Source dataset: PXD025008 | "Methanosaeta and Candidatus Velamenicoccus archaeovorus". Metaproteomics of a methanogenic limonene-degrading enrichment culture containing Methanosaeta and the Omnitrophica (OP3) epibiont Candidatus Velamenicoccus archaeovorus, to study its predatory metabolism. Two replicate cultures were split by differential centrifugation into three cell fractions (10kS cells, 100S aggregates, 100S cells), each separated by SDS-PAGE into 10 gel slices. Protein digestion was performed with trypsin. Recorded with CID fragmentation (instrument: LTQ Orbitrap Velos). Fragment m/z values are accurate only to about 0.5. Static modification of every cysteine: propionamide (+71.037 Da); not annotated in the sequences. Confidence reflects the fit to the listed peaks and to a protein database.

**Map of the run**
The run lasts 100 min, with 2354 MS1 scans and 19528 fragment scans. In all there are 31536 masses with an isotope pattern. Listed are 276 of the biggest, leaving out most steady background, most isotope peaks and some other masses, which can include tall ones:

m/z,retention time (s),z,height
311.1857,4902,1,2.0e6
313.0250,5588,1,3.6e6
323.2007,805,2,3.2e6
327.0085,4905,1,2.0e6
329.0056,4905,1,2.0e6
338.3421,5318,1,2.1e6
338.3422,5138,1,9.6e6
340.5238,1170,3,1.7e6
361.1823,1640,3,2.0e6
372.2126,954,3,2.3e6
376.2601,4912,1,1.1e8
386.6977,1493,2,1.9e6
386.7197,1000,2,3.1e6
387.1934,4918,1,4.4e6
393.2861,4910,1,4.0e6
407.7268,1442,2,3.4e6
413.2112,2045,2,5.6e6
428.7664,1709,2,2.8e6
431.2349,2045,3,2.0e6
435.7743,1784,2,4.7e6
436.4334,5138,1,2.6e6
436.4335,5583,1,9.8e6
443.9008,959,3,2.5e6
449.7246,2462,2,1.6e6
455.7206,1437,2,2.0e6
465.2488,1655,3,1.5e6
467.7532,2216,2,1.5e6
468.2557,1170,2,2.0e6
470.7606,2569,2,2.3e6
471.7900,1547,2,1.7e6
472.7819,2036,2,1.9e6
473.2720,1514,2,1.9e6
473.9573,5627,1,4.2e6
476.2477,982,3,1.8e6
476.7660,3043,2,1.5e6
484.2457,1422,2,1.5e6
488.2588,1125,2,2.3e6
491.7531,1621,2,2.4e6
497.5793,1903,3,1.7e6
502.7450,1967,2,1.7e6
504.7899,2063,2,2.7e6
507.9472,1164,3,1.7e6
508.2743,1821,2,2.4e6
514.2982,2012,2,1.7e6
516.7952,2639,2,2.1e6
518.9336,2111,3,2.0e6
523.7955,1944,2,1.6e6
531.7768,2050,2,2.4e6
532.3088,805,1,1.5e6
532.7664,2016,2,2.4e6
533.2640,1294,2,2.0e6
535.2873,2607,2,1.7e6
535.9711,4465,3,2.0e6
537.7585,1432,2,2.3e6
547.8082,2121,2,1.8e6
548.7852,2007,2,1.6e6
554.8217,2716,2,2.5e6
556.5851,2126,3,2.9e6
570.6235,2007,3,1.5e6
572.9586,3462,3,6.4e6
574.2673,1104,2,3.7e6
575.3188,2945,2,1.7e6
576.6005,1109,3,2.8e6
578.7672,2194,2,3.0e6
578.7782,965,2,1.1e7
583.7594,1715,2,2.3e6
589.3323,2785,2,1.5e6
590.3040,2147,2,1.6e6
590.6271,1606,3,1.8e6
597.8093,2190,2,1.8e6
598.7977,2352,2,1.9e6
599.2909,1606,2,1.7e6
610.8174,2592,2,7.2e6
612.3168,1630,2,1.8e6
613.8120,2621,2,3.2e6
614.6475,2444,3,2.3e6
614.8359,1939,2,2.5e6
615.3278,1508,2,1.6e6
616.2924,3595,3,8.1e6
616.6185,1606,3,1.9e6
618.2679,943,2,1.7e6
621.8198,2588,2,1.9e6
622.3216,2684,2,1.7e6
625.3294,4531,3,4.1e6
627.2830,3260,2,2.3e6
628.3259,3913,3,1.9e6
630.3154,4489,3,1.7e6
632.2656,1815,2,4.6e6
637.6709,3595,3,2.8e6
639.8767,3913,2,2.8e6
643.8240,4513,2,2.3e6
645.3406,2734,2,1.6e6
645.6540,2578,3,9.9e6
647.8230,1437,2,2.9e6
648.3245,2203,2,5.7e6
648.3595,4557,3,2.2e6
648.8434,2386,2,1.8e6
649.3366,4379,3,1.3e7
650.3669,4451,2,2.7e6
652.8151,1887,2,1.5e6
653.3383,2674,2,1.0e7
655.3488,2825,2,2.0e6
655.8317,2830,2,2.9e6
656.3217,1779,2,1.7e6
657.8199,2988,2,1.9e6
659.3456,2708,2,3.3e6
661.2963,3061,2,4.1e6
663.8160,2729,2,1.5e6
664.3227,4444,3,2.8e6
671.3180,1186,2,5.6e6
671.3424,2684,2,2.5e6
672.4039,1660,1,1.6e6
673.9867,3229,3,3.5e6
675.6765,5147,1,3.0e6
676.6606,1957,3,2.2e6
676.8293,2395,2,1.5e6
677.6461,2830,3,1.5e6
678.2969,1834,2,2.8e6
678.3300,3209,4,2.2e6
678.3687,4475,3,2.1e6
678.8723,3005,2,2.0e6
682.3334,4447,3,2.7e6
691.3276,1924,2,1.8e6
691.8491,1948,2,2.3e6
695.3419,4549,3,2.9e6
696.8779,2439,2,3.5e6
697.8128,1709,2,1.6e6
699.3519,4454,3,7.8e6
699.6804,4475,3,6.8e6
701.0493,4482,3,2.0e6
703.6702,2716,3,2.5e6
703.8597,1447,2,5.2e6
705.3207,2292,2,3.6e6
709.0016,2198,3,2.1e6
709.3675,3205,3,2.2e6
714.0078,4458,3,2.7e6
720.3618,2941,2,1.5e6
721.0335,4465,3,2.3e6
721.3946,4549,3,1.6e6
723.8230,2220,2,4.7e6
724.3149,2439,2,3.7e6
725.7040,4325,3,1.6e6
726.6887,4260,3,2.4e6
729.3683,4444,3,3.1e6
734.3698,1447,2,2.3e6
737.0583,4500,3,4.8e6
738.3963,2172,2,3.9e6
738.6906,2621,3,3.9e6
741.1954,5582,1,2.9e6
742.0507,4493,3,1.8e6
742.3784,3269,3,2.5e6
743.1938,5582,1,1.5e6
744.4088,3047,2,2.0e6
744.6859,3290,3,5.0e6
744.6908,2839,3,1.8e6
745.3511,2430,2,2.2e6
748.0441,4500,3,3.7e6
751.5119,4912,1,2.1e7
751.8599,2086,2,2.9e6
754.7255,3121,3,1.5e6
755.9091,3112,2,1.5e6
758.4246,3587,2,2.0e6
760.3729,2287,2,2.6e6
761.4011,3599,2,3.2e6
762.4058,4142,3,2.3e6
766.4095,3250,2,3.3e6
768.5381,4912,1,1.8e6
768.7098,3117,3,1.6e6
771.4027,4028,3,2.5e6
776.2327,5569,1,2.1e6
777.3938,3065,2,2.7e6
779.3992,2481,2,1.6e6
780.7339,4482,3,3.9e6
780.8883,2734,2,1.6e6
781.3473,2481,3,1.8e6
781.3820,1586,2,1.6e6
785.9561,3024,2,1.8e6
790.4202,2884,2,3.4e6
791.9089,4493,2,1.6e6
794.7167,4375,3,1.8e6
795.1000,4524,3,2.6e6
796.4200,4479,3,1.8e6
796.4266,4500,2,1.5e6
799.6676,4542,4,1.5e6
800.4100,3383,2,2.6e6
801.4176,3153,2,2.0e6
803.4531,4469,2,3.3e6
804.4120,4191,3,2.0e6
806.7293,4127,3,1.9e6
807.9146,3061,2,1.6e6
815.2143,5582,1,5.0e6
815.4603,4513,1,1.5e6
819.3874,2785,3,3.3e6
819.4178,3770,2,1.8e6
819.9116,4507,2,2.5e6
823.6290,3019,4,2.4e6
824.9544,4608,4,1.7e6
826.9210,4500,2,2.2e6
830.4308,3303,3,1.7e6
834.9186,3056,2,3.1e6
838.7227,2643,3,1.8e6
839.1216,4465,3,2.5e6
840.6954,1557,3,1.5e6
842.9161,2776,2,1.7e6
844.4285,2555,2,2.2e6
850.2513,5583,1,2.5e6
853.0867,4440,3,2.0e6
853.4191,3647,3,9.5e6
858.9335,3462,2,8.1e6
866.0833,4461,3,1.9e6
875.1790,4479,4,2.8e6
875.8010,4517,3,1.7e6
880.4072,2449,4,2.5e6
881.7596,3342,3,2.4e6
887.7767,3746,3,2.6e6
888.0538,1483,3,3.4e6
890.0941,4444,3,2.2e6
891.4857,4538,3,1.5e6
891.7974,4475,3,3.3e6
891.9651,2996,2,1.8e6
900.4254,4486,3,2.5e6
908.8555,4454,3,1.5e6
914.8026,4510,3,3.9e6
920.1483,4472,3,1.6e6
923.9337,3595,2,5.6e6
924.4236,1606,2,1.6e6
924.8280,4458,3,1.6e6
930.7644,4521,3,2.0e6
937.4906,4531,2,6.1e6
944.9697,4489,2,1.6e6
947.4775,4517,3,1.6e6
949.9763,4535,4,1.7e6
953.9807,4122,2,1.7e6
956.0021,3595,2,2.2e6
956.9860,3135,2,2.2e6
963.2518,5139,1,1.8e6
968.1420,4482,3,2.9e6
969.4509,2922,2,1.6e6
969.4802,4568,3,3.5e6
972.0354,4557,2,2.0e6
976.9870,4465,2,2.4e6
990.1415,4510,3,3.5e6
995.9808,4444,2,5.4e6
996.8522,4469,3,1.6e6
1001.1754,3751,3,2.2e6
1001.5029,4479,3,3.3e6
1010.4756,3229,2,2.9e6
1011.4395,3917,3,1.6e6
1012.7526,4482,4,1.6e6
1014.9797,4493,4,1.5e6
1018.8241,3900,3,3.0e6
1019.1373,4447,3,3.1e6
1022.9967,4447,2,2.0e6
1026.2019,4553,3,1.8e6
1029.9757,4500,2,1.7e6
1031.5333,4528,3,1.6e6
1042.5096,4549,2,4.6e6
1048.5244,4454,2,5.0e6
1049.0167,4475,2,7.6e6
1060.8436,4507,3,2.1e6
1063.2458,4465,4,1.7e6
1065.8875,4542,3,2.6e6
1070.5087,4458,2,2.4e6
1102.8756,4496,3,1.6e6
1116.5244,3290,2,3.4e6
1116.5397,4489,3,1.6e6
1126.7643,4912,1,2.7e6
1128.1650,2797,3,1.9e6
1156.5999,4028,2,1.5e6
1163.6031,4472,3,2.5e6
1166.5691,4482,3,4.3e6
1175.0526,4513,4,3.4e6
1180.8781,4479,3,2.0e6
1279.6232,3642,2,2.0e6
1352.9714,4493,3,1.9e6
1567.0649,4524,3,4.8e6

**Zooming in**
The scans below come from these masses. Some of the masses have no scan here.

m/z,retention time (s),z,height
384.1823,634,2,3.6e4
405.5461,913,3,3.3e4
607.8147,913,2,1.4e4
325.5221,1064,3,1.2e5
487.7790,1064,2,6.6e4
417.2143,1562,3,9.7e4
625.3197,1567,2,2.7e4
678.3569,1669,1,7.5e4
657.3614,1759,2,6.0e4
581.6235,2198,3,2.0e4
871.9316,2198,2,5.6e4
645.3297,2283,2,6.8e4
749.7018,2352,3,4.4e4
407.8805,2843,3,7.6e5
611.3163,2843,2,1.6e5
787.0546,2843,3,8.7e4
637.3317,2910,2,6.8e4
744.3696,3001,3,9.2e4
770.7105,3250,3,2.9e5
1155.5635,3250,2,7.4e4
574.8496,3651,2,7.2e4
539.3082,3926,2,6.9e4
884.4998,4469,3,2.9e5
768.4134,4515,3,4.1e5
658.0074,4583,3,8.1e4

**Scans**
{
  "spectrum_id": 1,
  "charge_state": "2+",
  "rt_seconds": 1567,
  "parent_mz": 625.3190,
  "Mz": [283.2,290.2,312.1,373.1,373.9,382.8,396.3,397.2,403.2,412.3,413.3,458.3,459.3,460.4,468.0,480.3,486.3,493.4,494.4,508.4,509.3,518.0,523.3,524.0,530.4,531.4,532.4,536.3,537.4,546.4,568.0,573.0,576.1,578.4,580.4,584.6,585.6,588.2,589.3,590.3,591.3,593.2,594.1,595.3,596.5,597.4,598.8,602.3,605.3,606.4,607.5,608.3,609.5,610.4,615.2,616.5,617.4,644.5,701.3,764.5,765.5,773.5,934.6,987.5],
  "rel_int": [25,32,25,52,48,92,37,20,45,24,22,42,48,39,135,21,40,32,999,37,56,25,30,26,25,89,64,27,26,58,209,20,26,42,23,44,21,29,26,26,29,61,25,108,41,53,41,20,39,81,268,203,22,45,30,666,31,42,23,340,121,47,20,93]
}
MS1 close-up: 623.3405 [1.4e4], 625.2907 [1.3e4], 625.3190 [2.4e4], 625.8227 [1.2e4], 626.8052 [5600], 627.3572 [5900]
Match: DAEGIHPANLGR, 0.99
Assignments: {"459.3": "y4", "530.4": "y5", "764.5": "y7", "382.8": "y7^2+", "934.6": "y9", "468.0": "y9^2+", "568.0": "y11^2+", "373.1": "b4", "486.3": "b5", "605.3": "b6-H2O", "458.3": "a5", "595.3": "a6", "616.5": "parent-H2O^2+", "765.5": "y7 isotope"}

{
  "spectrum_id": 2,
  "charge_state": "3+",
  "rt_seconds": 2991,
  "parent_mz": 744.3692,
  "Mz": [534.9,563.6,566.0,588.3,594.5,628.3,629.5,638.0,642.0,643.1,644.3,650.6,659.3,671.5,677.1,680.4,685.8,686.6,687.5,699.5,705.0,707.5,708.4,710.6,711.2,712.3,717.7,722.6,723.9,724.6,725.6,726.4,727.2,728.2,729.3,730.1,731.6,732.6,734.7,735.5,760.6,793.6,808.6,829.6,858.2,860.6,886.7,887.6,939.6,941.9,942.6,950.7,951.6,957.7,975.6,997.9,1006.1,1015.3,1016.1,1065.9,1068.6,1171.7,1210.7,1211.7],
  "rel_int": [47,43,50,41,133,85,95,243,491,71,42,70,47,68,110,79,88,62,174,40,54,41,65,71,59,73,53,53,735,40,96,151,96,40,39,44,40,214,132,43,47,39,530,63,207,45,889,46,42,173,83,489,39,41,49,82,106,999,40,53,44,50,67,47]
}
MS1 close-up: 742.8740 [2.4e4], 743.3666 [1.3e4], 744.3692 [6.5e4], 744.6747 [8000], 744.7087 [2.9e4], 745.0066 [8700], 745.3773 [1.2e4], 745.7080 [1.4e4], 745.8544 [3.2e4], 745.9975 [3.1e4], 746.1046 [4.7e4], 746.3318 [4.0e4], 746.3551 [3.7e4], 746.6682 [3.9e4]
Match: TTEQGVELVSGPMKDANDALR, 0.99
Assignments: {"588.3": "y5", "659.3": "y6", "566.0": "y10^2+", "594.5": "y11^2+", "638.0": "y12^2+", "687.5": "y13^2+", "808.6": "y15^2+", "858.2": "y16^2+", "886.7": "y17^2+", "950.7": "y18^2+", "1015.3": "y19^2+", "677.1": "y19^3+", "1006.1": "y19-H2O^2+"}

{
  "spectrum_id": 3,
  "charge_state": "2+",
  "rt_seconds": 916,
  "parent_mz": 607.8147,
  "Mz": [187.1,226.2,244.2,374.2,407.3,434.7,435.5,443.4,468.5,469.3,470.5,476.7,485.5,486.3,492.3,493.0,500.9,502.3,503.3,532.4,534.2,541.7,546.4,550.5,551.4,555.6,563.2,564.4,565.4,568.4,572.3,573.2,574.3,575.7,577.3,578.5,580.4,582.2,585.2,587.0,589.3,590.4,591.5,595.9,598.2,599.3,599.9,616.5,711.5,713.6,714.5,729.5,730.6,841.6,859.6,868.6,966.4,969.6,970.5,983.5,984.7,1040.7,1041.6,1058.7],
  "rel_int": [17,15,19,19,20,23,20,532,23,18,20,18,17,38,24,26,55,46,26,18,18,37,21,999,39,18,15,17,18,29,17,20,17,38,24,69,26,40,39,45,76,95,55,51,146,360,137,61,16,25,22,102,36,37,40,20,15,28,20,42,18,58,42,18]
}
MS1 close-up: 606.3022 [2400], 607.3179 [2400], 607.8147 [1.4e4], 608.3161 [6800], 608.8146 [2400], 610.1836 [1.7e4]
Match: DVDRLNQQAR, 0.99
Assignments: {"502.3": "y4", "616.5": "y5", "729.5": "y6", "443.4": "y7^2+", "500.9": "y8^2+", "550.5": "y9^2+", "486.3": "b4", "713.6": "b6", "841.6": "b7", "969.6": "b8", "1040.7": "b9", "868.6": "y7-NH3", "983.5": "y8-NH3", "468.5": "b4-H2O", "599.3": "parent-H2O^2+", "730.6": "y6 isotope", "970.5": "b8 isotope", "984.7": "y8-NH3 isotope", "1041.6": "b9 isotope"}

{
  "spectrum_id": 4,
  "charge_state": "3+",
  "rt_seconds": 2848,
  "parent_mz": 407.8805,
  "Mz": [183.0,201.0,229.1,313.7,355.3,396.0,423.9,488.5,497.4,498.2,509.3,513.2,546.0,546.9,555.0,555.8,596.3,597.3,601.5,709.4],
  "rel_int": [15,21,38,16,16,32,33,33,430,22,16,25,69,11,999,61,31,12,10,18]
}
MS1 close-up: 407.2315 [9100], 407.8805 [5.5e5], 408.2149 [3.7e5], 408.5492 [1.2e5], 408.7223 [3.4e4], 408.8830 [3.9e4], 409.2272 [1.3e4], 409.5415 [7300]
Match: IDFHLSSFQK, 0.99
Assignments: {"509.3": "y4", "596.3": "y5", "709.4": "y6", "423.9": "y7^2+", "497.4": "y8^2+", "555.0": "y9^2+", "229.1": "b2", "513.2": "b4", "488.5": "y8-H2O^2+", "546.0": "y9-H2O^2+", "201.0": "a2", "597.3": "y5 isotope"}

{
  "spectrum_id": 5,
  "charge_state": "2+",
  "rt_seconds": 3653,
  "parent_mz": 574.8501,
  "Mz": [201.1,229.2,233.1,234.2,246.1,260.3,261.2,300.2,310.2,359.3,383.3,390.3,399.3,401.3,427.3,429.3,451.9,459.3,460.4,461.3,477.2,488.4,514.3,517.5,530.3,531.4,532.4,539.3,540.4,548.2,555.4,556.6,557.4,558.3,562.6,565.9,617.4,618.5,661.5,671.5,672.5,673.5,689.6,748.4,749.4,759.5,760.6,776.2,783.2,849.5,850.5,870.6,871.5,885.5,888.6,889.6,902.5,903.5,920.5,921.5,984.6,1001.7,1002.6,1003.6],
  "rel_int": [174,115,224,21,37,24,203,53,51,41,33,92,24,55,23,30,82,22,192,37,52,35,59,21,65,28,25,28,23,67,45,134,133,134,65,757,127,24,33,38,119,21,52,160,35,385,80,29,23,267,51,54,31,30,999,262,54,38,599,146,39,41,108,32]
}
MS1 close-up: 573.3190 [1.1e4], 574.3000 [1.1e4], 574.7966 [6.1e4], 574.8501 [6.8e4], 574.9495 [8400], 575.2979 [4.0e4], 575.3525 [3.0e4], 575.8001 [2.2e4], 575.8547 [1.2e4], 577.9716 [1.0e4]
Match: FLESVITIVK, 0.99
Assignments: {"246.1": "y2", "359.3": "y3", "460.4": "y4", "672.5": "y6", "759.5": "y7", "888.6": "y8", "1001.7": "y9", "261.2": "b2", "390.3": "b3", "477.2": "b4", "689.6": "b6", "903.5": "b8", "1002.6": "b9", "229.2": "y2-NH3", "555.4": "y5-H2O", "870.6": "y8-H2O", "459.3": "b4-H2O", "558.3": "b5-H2O", "671.5": "b6-H2O", "885.5": "b8-H2O", "233.1": "a2", "565.9": "parent-H2O^2+", "461.3": "y4 isotope", "673.5": "y6 isotope", "760.6": "y7 isotope", "889.6": "y8 isotope", "1003.6": "b9 isotope"}

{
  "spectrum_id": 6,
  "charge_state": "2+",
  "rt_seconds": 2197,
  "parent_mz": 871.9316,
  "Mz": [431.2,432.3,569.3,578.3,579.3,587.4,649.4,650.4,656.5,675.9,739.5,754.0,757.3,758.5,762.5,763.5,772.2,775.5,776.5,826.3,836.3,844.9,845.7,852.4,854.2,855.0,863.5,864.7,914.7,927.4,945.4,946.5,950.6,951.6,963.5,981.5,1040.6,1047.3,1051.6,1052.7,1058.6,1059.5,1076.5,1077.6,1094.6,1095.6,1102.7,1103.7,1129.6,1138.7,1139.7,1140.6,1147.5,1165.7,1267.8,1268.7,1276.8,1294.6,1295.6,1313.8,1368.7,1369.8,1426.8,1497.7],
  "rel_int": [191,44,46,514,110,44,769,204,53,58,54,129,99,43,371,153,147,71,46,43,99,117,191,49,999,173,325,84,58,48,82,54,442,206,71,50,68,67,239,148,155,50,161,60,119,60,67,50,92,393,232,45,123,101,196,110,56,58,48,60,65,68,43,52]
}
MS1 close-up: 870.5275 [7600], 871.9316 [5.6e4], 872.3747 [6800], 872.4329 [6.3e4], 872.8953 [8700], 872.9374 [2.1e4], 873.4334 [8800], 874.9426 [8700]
Match: ISSSTESTSTLAFNAAR, 0.99
Assignments: {"431.2": "y4", "578.3": "y5", "649.4": "y6", "762.5": "y7", "863.5": "y8", "950.6": "y9", "1051.6": "y10", "1138.7": "y11", "1267.8": "y12", "1368.7": "y13", "772.2": "y15^2+", "981.5": "b10", "1094.6": "b11", "1165.7": "b12", "1426.8": "b14", "1497.7": "b15", "675.9": "y13-H2O^2+", "587.4": "b6-H2O", "775.5": "b8-H2O", "963.5": "b10-H2O", "1076.5": "b11-H2O", "1147.5": "b12-H2O", "1294.6": "b13-H2O", "852.4": "a9", "579.3": "y5 isotope", "650.4": "y6 isotope", "763.5": "y7 isotope", "776.5": "b8-H2O isotope", "864.7": "y8 isotope", "951.6": "y9 isotope", "1052.7": "y10 isotope", "1077.6": "b11-H2O isotope", "1095.6": "b11 isotope", "1139.7": "y11 isotope", "1268.7": "y12 isotope", "1295.6": "b13-H2O isotope", "1369.8": "y13 isotope"}

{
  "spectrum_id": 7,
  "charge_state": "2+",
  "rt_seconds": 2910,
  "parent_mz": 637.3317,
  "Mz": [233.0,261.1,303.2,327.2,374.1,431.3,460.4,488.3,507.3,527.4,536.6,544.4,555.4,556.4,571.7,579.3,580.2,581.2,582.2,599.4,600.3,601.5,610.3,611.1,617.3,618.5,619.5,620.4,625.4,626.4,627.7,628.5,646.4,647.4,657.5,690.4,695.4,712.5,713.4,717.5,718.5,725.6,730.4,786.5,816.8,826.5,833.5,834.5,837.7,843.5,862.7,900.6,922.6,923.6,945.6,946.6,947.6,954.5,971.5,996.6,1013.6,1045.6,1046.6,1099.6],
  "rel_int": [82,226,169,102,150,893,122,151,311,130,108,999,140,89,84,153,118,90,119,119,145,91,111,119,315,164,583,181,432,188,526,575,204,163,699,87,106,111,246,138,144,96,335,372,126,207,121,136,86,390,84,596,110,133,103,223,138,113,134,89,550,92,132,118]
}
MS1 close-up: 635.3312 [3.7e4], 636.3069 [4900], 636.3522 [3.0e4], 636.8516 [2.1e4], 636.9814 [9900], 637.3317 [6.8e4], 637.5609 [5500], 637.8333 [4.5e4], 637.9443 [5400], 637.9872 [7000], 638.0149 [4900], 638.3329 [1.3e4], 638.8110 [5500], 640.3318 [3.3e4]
Match: MELNEIIQQR, 0.99
Assignments: {"303.2": "y2", "431.3": "y3", "544.4": "y4", "657.5": "y5", "786.5": "y6", "900.6": "y7", "1013.6": "y8", "507.3": "y8^2+", "261.1": "b2", "374.1": "b3", "488.3": "b4", "617.3": "b5", "730.4": "b6", "843.5": "b7", "971.5": "b8", "1099.6": "b9", "527.4": "y4-NH3", "996.6": "y8-NH3", "600.3": "b5-NH3", "712.5": "b6-H2O", "713.4": "b6-NH3", "826.5": "b7-NH3", "954.5": "b8-NH3", "460.4": "a4", "628.5": "parent-H2O^2+", "618.5": "b5 isotope"}

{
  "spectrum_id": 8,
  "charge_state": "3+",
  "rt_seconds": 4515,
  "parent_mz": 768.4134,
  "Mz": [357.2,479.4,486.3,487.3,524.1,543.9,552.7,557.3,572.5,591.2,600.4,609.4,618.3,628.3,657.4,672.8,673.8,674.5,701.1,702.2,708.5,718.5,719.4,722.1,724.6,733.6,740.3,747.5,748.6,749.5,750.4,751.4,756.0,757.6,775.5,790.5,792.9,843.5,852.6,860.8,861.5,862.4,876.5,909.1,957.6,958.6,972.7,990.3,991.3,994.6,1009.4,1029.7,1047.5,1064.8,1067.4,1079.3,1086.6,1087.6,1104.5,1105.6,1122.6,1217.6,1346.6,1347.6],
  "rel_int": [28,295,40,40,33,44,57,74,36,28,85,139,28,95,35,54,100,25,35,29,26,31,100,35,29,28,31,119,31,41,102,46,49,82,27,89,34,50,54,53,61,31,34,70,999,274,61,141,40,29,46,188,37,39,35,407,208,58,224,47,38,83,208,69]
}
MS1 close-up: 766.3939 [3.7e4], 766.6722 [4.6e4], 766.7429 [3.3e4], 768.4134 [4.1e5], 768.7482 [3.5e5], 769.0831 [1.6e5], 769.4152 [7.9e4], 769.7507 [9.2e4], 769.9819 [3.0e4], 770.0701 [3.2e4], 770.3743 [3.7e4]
Match: VASAQDFAAEGGLEPIFLQLVK, 0.99
Assignments: {"600.4": "y5", "747.5": "y6", "957.6": "y8", "479.4": "y8^2+", "1086.6": "y9", "657.4": "y12^2+", "722.1": "y13^2+", "757.6": "y14^2+", "792.9": "y15^2+", "719.4": "b7", "790.5": "b8", "861.5": "b9", "1047.5": "b11", "1104.5": "b12", "552.7": "b12^2+", "1217.6": "b13", "609.4": "b13^2+", "1346.6": "b14", "673.8": "b14^2+", "852.6": "b17^2+", "909.1": "b18^2+", "1029.7": "b20^2+", "1079.3": "b21^2+", "862.4": "b9 isotope", "958.6": "y8 isotope", "1087.6": "y9 isotope", "1105.6": "b12 isotope", "1347.6": "b14 isotope"}

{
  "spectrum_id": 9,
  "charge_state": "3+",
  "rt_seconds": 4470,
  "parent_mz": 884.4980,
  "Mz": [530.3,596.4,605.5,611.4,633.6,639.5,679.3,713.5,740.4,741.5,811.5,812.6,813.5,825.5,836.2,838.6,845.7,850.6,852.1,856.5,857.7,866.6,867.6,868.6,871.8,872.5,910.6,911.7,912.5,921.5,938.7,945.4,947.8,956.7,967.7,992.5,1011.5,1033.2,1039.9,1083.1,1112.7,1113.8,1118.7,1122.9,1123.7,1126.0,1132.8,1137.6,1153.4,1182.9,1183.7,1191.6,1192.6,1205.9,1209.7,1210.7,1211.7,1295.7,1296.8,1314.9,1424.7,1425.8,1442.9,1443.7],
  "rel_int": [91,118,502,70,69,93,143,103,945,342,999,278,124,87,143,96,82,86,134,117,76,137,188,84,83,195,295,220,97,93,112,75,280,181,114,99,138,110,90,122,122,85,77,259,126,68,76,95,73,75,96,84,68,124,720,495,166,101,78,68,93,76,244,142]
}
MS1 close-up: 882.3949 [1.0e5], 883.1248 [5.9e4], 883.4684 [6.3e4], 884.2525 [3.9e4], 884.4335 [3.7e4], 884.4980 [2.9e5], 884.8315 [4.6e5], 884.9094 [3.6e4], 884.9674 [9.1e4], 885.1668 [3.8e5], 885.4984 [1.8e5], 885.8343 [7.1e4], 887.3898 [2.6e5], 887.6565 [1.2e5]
Match: LKPGDEVLTLAASFPTTVAPIIQNR, 0.99
Assignments: {"530.3": "y4", "740.4": "y6", "811.5": "y7", "910.6": "y8", "1011.5": "y9", "1112.7": "y10", "1209.7": "y11", "679.3": "y12^2+", "1205.9": "y23^2+", "1137.6": "b11", "1295.7": "b13", "1442.9": "b14", "871.8": "b17^2+", "921.5": "b18^2+", "956.7": "b19^2+", "639.5": "b13-H2O^2+", "1424.7": "b14-H2O", "1191.6": "y11-H2O or b12-NH3", "741.5": "y6 isotope", "812.6": "y7 isotope", "911.7": "y8 isotope", "1113.8": "y10 isotope", "1210.7": "y11 isotope", "1296.8": "b13 isotope", "1425.8": "b14-H2O isotope"}

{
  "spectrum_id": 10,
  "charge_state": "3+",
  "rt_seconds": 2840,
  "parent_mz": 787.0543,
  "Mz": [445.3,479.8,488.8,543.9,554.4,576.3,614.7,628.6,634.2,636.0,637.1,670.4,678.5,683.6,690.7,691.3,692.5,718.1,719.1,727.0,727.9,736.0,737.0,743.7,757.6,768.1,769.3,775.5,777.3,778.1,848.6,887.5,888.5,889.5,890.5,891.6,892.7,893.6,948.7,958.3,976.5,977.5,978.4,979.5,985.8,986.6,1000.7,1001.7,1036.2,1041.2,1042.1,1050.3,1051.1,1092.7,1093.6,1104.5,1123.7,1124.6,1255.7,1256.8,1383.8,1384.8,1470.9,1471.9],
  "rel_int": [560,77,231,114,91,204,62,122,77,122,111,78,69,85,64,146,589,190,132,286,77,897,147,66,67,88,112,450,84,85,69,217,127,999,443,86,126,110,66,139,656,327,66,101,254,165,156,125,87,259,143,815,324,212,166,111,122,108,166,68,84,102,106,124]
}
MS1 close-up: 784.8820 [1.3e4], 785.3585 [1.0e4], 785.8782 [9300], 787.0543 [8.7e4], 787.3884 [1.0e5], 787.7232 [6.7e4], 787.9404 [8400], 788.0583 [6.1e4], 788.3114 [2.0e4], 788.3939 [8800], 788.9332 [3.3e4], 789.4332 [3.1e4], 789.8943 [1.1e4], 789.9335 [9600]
Match: IFEGQAHPVLYQSPTDMGVNR, 0.99
Assignments: {"445.3": "y4", "576.3": "y5", "691.3": "y6", "889.5": "y8", "976.5": "y9", "488.8": "y9^2+", "1104.5": "y10", "634.2": "y11^2+", "690.7": "y12^2+", "985.8": "y18^2+", "1050.3": "y19^2+", "1123.7": "y20^2+", "979.5": "b9", "1092.7": "b10", "1255.7": "b11", "628.6": "b11^2+", "1383.8": "b12", "692.5": "b12^2+", "1470.9": "b13", "736.0": "b13^2+", "958.3": "b17^2+", "1036.2": "b19^2+", "543.9": "y10-H2O^2+", "848.6": "y15-H2O^2+", "1041.2": "y19-H2O^2+", "683.6": "b12-H2O^2+", "727.0": "b13-H2O^2+", "775.5": "b14-H2O^2+ or y7-NH3", "892.7": "b16^2+ or y16^2+", "890.5": "y8 isotope", "977.5": "y9 isotope", "1093.6": "b10 isotope", "1256.8": "b11 isotope"}

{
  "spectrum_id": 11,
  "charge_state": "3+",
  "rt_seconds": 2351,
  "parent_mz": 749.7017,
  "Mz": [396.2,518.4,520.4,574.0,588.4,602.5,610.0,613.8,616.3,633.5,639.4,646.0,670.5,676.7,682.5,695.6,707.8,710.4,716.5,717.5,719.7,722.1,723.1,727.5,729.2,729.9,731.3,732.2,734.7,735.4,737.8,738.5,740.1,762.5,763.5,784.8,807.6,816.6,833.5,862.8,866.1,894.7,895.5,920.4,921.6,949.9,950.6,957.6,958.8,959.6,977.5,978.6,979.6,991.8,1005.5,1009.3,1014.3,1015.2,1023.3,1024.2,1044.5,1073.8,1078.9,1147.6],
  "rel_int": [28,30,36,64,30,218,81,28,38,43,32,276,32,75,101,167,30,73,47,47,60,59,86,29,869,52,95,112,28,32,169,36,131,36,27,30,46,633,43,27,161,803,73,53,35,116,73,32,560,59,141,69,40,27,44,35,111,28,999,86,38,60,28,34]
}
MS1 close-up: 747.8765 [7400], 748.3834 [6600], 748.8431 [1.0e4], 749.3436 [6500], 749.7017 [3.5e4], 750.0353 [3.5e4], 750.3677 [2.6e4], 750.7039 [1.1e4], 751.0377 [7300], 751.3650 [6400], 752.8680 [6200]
Against scan 2, the neutral mass is about 16.00 Da heavier. Shared peaks include scan 2's y5. Moved by the same mass, divided by the ion's charge: that scan's y10^2+ to 574.0, y11^2+ to 602.5, y12^2+ to 646.0, y13^2+ to 695.6, y15^2+ to 816.6.
Match: TTEQGVELVSGPM[+15.9949]KDANDALR, 0.99
Assignments: {"588.4": "y5", "574.0": "y10^2+", "602.5": "y11^2+", "646.0": "y12^2+", "695.6": "y13^2+", "816.6": "y15^2+", "866.1": "y16^2+", "894.7": "y17^2+", "958.8": "y18^2+", "1023.3": "y19^2+", "682.5": "y19^3+", "616.3": "b6", "1044.5": "b10", "737.8": "b14^2+", "949.9": "y18-H2O^2+ or y18-NH3^2+", "1014.3": "y19-H2O^2+ or y19-NH3^2+"}

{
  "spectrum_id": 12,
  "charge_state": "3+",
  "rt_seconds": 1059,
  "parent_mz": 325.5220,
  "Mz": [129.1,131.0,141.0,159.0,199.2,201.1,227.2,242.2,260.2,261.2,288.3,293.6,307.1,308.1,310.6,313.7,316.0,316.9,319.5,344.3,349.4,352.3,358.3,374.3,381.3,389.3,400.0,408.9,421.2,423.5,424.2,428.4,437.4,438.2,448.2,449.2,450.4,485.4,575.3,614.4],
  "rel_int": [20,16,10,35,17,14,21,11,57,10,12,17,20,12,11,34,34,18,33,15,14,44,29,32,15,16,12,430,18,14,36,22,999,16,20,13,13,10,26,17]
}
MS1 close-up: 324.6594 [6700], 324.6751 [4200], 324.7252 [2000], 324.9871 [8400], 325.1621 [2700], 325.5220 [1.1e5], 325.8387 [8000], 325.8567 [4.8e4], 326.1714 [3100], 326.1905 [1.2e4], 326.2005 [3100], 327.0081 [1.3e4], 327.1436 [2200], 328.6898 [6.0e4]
Match: TGLKADELK, 0.99
Assignments: {"260.2": "y2", "575.3": "y5", "352.3": "y6^2+", "408.9": "y7^2+", "437.4": "y8^2+", "159.0": "b2", "358.3": "b7^2+", "428.4": "y8-H2O^2+", "227.2": "b5-H2O^2+", "319.5": "parent-H2O^3+"}

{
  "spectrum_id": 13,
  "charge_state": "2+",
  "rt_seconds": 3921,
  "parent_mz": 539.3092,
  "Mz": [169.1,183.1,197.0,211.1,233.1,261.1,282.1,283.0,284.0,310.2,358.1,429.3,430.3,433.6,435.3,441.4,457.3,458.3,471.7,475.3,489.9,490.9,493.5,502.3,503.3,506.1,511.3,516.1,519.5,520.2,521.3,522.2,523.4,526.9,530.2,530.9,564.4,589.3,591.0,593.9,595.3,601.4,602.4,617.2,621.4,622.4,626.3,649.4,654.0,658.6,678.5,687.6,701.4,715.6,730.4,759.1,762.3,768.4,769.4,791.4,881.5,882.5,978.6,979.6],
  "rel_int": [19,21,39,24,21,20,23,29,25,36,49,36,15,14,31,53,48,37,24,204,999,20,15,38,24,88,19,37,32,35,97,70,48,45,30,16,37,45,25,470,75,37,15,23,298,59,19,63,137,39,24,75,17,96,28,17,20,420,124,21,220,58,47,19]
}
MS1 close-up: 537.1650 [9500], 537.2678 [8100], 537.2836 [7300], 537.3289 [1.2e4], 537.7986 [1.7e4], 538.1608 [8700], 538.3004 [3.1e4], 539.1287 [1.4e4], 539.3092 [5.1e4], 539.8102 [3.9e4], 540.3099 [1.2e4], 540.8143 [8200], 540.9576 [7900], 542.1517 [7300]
Match: VPIFGEFLR, 0.98
Assignments: {"435.3": "y3", "564.4": "y4", "621.4": "y5", "768.4": "y6", "881.5": "y7", "441.4": "y7^2+", "978.6": "y8", "489.9": "y8^2+", "197.0": "b2", "310.2": "b3", "457.3": "b4", "429.3": "a4", "622.4": "y5 isotope", "769.4": "y6 isotope", "882.5": "y7 isotope", "979.6": "y8 isotope"}

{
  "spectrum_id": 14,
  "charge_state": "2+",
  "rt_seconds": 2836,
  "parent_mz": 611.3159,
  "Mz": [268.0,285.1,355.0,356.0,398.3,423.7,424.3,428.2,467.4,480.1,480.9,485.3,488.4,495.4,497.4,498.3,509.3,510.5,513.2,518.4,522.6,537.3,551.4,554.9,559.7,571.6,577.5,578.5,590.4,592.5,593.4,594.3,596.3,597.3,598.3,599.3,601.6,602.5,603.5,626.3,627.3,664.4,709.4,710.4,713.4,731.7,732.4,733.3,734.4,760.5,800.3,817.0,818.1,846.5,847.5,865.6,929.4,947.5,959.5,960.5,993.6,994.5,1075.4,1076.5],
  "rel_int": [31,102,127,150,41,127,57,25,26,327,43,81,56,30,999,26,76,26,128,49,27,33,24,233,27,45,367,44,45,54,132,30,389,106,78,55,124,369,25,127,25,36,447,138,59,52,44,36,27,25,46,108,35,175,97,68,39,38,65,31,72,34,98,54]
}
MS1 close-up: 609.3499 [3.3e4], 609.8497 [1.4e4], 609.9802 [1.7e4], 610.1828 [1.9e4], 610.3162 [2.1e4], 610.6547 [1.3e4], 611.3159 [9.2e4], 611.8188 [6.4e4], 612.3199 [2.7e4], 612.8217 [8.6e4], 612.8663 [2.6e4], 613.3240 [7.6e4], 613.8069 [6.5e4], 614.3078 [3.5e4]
Same neutral mass as scan 4, in a different charge state and at about the same time. Recurring here: scan 4's b4, y4, y5, y6, y7^2+, y8^2+ and y9^2+.
Match: IDFHLSSFQK, 0.99
Assignments: {"509.3": "y4", "596.3": "y5", "709.4": "y6", "846.5": "y7", "423.7": "y7^2+", "993.6": "y8", "497.4": "y8^2+", "554.9": "y9^2+", "513.2": "b4", "626.3": "b5", "713.4": "b6", "800.3": "b7", "947.5": "b8", "1075.4": "b9", "495.4": "b4-H2O", "929.4": "b8-H2O", "485.3": "a4", "602.5": "parent-H2O^2+", "510.5": "y4 isotope", "597.3": "y5 isotope", "627.3": "b5 isotope", "710.4": "y6 isotope", "847.5": "y7 isotope", "994.5": "y8 isotope", "1076.5": "b9 isotope"}

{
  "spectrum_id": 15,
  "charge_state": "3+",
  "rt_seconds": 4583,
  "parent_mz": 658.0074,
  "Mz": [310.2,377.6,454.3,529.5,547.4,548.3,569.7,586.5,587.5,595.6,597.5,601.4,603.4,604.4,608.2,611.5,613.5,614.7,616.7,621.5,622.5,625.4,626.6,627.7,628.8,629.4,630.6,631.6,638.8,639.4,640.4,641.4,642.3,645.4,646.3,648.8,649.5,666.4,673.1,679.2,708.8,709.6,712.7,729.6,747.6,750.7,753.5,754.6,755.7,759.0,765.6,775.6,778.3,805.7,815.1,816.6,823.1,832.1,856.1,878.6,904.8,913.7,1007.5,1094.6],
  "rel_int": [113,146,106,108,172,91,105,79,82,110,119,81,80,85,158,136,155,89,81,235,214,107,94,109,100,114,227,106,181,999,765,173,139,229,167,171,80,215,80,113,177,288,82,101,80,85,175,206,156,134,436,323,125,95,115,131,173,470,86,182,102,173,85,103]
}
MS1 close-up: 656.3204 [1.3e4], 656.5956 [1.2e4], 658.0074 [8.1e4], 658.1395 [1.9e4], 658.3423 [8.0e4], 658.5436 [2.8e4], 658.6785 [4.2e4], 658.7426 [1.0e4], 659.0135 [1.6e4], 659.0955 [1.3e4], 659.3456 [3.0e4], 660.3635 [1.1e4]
Match: FNTAISSIMELVNELYK, 0.99
Assignments: {"310.2": "y2", "666.4": "y5", "765.6": "y6", "878.6": "y7", "1007.5": "y8", "805.7": "y14^2+", "856.1": "y15^2+", "547.4": "b5", "1094.6": "b10", "604.4": "b11^2+", "775.6": "b14^2+", "832.1": "b15^2+", "747.6": "y6-H2O", "529.5": "b5-H2O"}

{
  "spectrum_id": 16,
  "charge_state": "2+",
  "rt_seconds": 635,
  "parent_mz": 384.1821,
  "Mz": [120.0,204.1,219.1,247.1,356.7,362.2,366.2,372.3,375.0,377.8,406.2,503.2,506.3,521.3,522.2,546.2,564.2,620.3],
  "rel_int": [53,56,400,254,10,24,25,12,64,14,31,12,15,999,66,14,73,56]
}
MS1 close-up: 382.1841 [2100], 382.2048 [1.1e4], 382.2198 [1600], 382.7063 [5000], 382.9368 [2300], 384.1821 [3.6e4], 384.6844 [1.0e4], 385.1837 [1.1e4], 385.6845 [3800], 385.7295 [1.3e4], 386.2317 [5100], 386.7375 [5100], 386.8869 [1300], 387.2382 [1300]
Match: FVDSDGK, 0.99
Assignments: {"204.1": "y2", "406.2": "y4", "521.3": "y5", "620.3": "y6", "247.1": "b2", "362.2": "b3", "564.2": "b5", "503.2": "y5-H2O", "546.2": "b5-H2O", "219.1": "a2", "522.2": "y5 isotope"}

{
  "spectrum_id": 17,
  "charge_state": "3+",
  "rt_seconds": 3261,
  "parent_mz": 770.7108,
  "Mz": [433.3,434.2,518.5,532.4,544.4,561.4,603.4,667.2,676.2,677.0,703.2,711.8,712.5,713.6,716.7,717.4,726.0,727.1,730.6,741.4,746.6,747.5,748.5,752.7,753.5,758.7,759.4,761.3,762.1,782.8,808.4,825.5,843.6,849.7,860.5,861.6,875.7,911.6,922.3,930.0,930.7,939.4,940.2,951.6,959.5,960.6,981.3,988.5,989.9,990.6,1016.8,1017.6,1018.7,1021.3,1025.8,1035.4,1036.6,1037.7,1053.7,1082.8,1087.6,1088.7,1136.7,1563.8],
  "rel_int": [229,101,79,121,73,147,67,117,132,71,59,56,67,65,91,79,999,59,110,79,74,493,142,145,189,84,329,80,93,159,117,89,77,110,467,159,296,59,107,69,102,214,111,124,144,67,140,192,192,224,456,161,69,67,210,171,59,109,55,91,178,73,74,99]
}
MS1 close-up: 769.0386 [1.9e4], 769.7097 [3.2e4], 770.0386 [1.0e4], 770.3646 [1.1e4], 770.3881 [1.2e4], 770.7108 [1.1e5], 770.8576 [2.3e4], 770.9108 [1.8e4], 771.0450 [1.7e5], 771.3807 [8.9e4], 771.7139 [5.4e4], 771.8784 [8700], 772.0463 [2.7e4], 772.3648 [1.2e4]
Match: TNM[+15.9949]APNYNITSQVIWQTANK, 0.99
Assignments: {"433.3": "y4", "561.4": "y5", "747.5": "y6", "860.5": "y7", "959.5": "y8", "1087.6": "y9", "808.4": "b7", "922.3": "b8", "1035.4": "b9", "676.2": "b12^2+", "726.0": "b13^2+", "1563.8": "b14", "782.8": "b14^2+", "875.7": "b15^2+", "989.9": "b17^2+", "1025.8": "b18^2+", "1082.8": "b19^2+", "843.6": "y7-NH3", "930.0": "y16-H2O^2+", "603.4": "b11-H2O^2+", "1016.8": "b18-H2O^2+", "930.7": "b16-H2O^2+ or y16-NH3^2+", "939.4": "b16^2+ or y16^2+", "748.5": "y6 isotope", "861.6": "y7 isotope", "960.6": "y8 isotope", "1036.6": "b9 isotope", "1088.7": "y9 isotope"}

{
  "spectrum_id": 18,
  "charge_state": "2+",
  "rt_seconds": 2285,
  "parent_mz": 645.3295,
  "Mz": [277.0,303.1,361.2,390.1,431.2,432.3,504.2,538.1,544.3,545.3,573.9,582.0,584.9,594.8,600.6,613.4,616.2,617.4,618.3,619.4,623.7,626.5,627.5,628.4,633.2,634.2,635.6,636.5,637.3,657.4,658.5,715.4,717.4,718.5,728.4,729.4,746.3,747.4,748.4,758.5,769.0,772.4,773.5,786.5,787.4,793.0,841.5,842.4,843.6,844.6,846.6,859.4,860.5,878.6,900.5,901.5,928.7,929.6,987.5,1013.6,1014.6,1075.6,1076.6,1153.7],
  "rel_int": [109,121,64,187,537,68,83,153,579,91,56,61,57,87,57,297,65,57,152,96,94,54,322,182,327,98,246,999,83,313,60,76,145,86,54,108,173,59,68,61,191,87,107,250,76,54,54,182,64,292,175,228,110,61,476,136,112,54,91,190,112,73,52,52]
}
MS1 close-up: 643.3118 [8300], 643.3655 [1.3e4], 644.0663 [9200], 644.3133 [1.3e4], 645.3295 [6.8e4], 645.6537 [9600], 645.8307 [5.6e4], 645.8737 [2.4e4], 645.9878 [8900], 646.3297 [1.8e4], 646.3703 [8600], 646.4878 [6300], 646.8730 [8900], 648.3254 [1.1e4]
Relative to scan 7, the neutral mass is about 16.00 Da heavier. Shared peaks include that scan's y2, y3, y4, y5, y6, y7 and y8. Moved by the same mass: that scan's b2 to 277.0, b3 to 390.1, b4 to 504.2, b5 to 633.2, b6 to 746.3.
Match: M[+15.9949]ELNEIIQQR, 0.99
Assignments: {"303.1": "y2", "431.2": "y3", "544.3": "y4", "657.4": "y5", "786.5": "y6", "900.5": "y7", "1013.6": "y8", "277.0": "b2", "390.1": "b3", "504.2": "b4", "633.2": "b5", "746.3": "b6", "859.4": "b7", "987.5": "b8", "616.2": "b5-NH3", "728.4": "b6-H2O", "841.5": "b7-H2O", "842.4": "b7-NH3", "636.5": "parent-H2O^2+", "432.3": "y3 isotope", "545.3": "y4 isotope", "634.2": "b5 isotope", "658.5": "y5 isotope", "747.4": "b6 isotope", "787.4": "y6 isotope", "843.6": "b7-NH3 isotope", "860.5": "b7 isotope", "901.5": "y7 isotope", "1014.6": "y8 isotope"}

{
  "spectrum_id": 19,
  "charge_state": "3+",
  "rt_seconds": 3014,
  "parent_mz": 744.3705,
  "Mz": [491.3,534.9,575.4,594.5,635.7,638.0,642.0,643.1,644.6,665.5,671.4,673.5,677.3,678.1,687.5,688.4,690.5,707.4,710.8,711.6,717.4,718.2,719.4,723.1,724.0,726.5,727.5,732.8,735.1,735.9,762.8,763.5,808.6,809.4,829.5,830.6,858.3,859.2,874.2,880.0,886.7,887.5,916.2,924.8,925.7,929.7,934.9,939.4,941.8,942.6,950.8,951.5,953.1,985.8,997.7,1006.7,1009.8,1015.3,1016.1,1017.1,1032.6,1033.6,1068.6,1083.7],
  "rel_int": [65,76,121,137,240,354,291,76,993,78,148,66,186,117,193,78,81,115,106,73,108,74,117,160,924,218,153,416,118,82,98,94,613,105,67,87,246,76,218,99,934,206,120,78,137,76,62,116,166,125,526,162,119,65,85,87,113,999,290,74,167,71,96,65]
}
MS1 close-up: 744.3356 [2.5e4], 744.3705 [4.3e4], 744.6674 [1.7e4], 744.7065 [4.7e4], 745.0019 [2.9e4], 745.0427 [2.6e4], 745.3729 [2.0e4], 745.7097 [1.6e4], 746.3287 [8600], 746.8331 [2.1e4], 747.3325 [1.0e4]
The same precursor as scan 2 and at about the same time. The peaks in common include scan 2's y11^2+, y12^2+, y13^2+, y15^2+, y17^2+, y18^2+ and y19^2+.
Match: TTEQGVELVSGPMKDANDALR, 0.90
Assignments: {"594.5": "y11^2+", "638.0": "y12^2+", "687.5": "y13^2+", "808.6": "y15^2+", "886.7": "y17^2+", "950.8": "y18^2+", "1015.3": "y19^2+", "665.5": "b13^2+", "939.4": "b9-H2O", "858.3": "b8 or y16^2+"}

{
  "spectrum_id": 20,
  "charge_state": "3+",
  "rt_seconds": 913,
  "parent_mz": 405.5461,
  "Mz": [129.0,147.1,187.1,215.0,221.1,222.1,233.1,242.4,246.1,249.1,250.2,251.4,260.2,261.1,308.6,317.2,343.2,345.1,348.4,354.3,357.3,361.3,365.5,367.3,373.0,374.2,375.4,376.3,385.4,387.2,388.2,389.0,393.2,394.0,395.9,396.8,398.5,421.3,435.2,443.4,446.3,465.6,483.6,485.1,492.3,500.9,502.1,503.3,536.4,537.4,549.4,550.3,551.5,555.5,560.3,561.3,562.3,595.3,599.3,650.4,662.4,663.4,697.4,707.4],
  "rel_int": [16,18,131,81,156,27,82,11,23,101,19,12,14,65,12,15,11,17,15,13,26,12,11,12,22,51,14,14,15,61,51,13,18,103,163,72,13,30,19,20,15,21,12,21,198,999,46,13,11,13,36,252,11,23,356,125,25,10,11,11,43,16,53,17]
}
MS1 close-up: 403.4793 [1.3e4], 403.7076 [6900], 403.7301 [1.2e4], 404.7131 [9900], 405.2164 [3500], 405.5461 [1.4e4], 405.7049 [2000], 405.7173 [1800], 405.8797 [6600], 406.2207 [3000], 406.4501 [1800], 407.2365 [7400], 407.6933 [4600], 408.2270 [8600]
Match: DVDRLNQQAR, 0.99
Assignments: {"246.1": "y2", "374.2": "y3", "500.9": "y8^2+", "550.3": "y9^2+", "215.0": "b2", "421.3": "b7^2+", "187.1": "a2"}

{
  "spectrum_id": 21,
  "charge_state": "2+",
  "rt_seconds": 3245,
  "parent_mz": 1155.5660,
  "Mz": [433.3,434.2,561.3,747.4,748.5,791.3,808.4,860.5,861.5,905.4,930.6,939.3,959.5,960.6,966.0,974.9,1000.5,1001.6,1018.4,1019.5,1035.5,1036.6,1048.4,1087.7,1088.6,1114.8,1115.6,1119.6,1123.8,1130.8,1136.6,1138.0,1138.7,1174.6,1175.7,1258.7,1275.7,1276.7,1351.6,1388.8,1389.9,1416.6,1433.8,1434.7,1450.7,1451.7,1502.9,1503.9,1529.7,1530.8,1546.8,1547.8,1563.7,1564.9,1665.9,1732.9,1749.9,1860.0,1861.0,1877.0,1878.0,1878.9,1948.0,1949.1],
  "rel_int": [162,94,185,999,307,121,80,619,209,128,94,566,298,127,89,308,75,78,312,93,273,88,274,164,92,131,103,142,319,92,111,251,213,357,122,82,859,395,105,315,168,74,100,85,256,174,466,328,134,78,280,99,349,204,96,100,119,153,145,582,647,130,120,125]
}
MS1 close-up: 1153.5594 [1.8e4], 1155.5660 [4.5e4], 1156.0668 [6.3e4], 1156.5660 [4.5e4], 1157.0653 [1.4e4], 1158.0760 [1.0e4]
The same neutral mass as scan 17, at another charge and at about the same time. Recurring here: scan 17's b9, b14, y4, y5, y6, y7, y8 and y9.
Match: TNM[+15.9949]APNYNITSQVIWQTANK, 0.99
Assignments: {"433.3": "y4", "561.3": "y5", "747.4": "y6", "860.5": "y7", "959.5": "y8", "1087.7": "y9", "1174.6": "y10", "1275.7": "y11", "1388.8": "y12", "1502.9": "y13", "1665.9": "y14", "1877.0": "y16", "939.3": "y16^2+", "1948.0": "y17", "974.9": "y17^2+", "1048.4": "y18^2+", "434.2": "b4", "808.4": "b7", "1035.5": "b9", "1136.6": "b10", "1351.6": "b12", "1450.7": "b13", "1563.7": "b14", "1749.9": "b15", "1258.7": "y11-NH3", "791.3": "b7-NH3", "905.4": "b8-NH3", "1018.4": "b9-NH3", "1732.9": "b15-NH3", "1860.0": "y16-NH3 or b16-H2O", "748.5": "y6 isotope", "861.5": "y7 isotope", "960.6": "y8 isotope", "1019.5": "b9-NH3 isotope", "1036.6": "b9 isotope", "1088.6": "y9 isotope", "1175.7": "y10 isotope", "1276.7": "y11 isotope", "1389.9": "y12 isotope", "1451.7": "b13 isotope", "1503.9": "y13 isotope", "1564.9": "b14 isotope", "1949.1": "y17 isotope"}

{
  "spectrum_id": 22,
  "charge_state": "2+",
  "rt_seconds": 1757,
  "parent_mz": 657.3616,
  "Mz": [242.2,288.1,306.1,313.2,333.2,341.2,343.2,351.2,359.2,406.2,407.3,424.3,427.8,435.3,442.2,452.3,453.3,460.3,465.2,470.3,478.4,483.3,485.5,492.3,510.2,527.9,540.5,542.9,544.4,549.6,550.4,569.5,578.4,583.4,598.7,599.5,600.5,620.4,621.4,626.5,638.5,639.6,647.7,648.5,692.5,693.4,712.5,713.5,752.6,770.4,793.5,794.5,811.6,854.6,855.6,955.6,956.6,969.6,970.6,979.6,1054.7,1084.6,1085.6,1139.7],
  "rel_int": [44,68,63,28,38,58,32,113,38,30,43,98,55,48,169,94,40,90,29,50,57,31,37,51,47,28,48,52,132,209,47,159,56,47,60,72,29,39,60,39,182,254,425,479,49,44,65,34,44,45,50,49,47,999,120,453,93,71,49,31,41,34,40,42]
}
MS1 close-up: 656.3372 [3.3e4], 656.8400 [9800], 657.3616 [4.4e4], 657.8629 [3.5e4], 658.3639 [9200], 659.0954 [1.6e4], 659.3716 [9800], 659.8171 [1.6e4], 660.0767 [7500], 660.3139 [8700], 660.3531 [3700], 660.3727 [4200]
Match: TGTVTPNVGQAIR, 0.99
Assignments: {"288.1": "y2", "544.4": "y5", "854.6": "y8", "427.8": "y8^2+", "955.6": "y9", "1054.7": "y10", "527.9": "y10^2+", "578.4": "y11^2+", "460.3": "b5", "770.4": "b8", "1139.7": "b12", "470.3": "y4-NH3", "569.5": "y11-H2O^2+", "242.2": "b3-H2O", "442.2": "b5-H2O", "648.5": "parent-H2O^2+", "855.6": "y8 isotope", "956.6": "y9 isotope"}

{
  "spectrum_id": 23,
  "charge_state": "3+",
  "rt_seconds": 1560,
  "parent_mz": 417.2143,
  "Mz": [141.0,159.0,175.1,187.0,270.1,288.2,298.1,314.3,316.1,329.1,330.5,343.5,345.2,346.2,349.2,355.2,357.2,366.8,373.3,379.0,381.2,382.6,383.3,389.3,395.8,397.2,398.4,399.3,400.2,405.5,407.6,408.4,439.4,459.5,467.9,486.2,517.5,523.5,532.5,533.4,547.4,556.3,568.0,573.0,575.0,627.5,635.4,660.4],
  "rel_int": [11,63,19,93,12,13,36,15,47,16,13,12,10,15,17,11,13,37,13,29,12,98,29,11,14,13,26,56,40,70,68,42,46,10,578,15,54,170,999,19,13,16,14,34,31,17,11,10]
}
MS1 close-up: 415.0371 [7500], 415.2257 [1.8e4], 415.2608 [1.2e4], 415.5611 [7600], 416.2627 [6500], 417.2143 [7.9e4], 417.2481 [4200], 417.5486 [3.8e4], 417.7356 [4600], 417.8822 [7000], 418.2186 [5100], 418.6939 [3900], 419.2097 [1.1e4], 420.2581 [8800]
Match: DAEGIHPANLGR, 0.99
Assignments: {"382.6": "y7^2+", "439.4": "y8^2+", "467.9": "y9^2+", "532.5": "y10^2+", "187.0": "b2", "316.1": "b3", "523.5": "y10-H2O^2+", "298.1": "b3-H2O", "159.0": "a2"}

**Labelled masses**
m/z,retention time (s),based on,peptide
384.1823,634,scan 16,FVDSDGK
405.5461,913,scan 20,DVDRLNQQAR
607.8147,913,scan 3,DVDRLNQQAR
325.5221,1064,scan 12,TGLKADELK
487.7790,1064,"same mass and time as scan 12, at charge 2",TGLKADELK
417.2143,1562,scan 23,DAEGIHPANLGR
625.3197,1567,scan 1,DAEGIHPANLGR
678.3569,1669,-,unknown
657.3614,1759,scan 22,TGTVTPNVGQAIR
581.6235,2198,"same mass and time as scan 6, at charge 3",ISSSTESTSTLAFNAAR
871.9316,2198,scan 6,ISSSTESTSTLAFNAAR
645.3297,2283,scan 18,M[+15.9949]ELNEIIQQR
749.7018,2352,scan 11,TTEQGVELVSGPM[+15.9949]KDANDALR
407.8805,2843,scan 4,IDFHLSSFQK
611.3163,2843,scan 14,IDFHLSSFQK
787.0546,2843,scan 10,IFEGQAHPVLYQSPTDMGVNR
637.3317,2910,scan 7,MELNEIIQQR
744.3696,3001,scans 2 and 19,TTEQGVELVSGPMKDANDALR
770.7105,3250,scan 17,TNM[+15.9949]APNYNITSQVIWQTANK
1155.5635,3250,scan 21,TNM[+15.9949]APNYNITSQVIWQTANK
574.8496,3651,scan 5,FLESVITIVK
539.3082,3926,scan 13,VPIFGEFLR
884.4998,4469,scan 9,LKPGDEVLTLAASFPTTVAPIIQNR
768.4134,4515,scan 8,VASAQDFAAEGGLEPIFLQLVK
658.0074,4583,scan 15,FNTAISSIMELVNELYK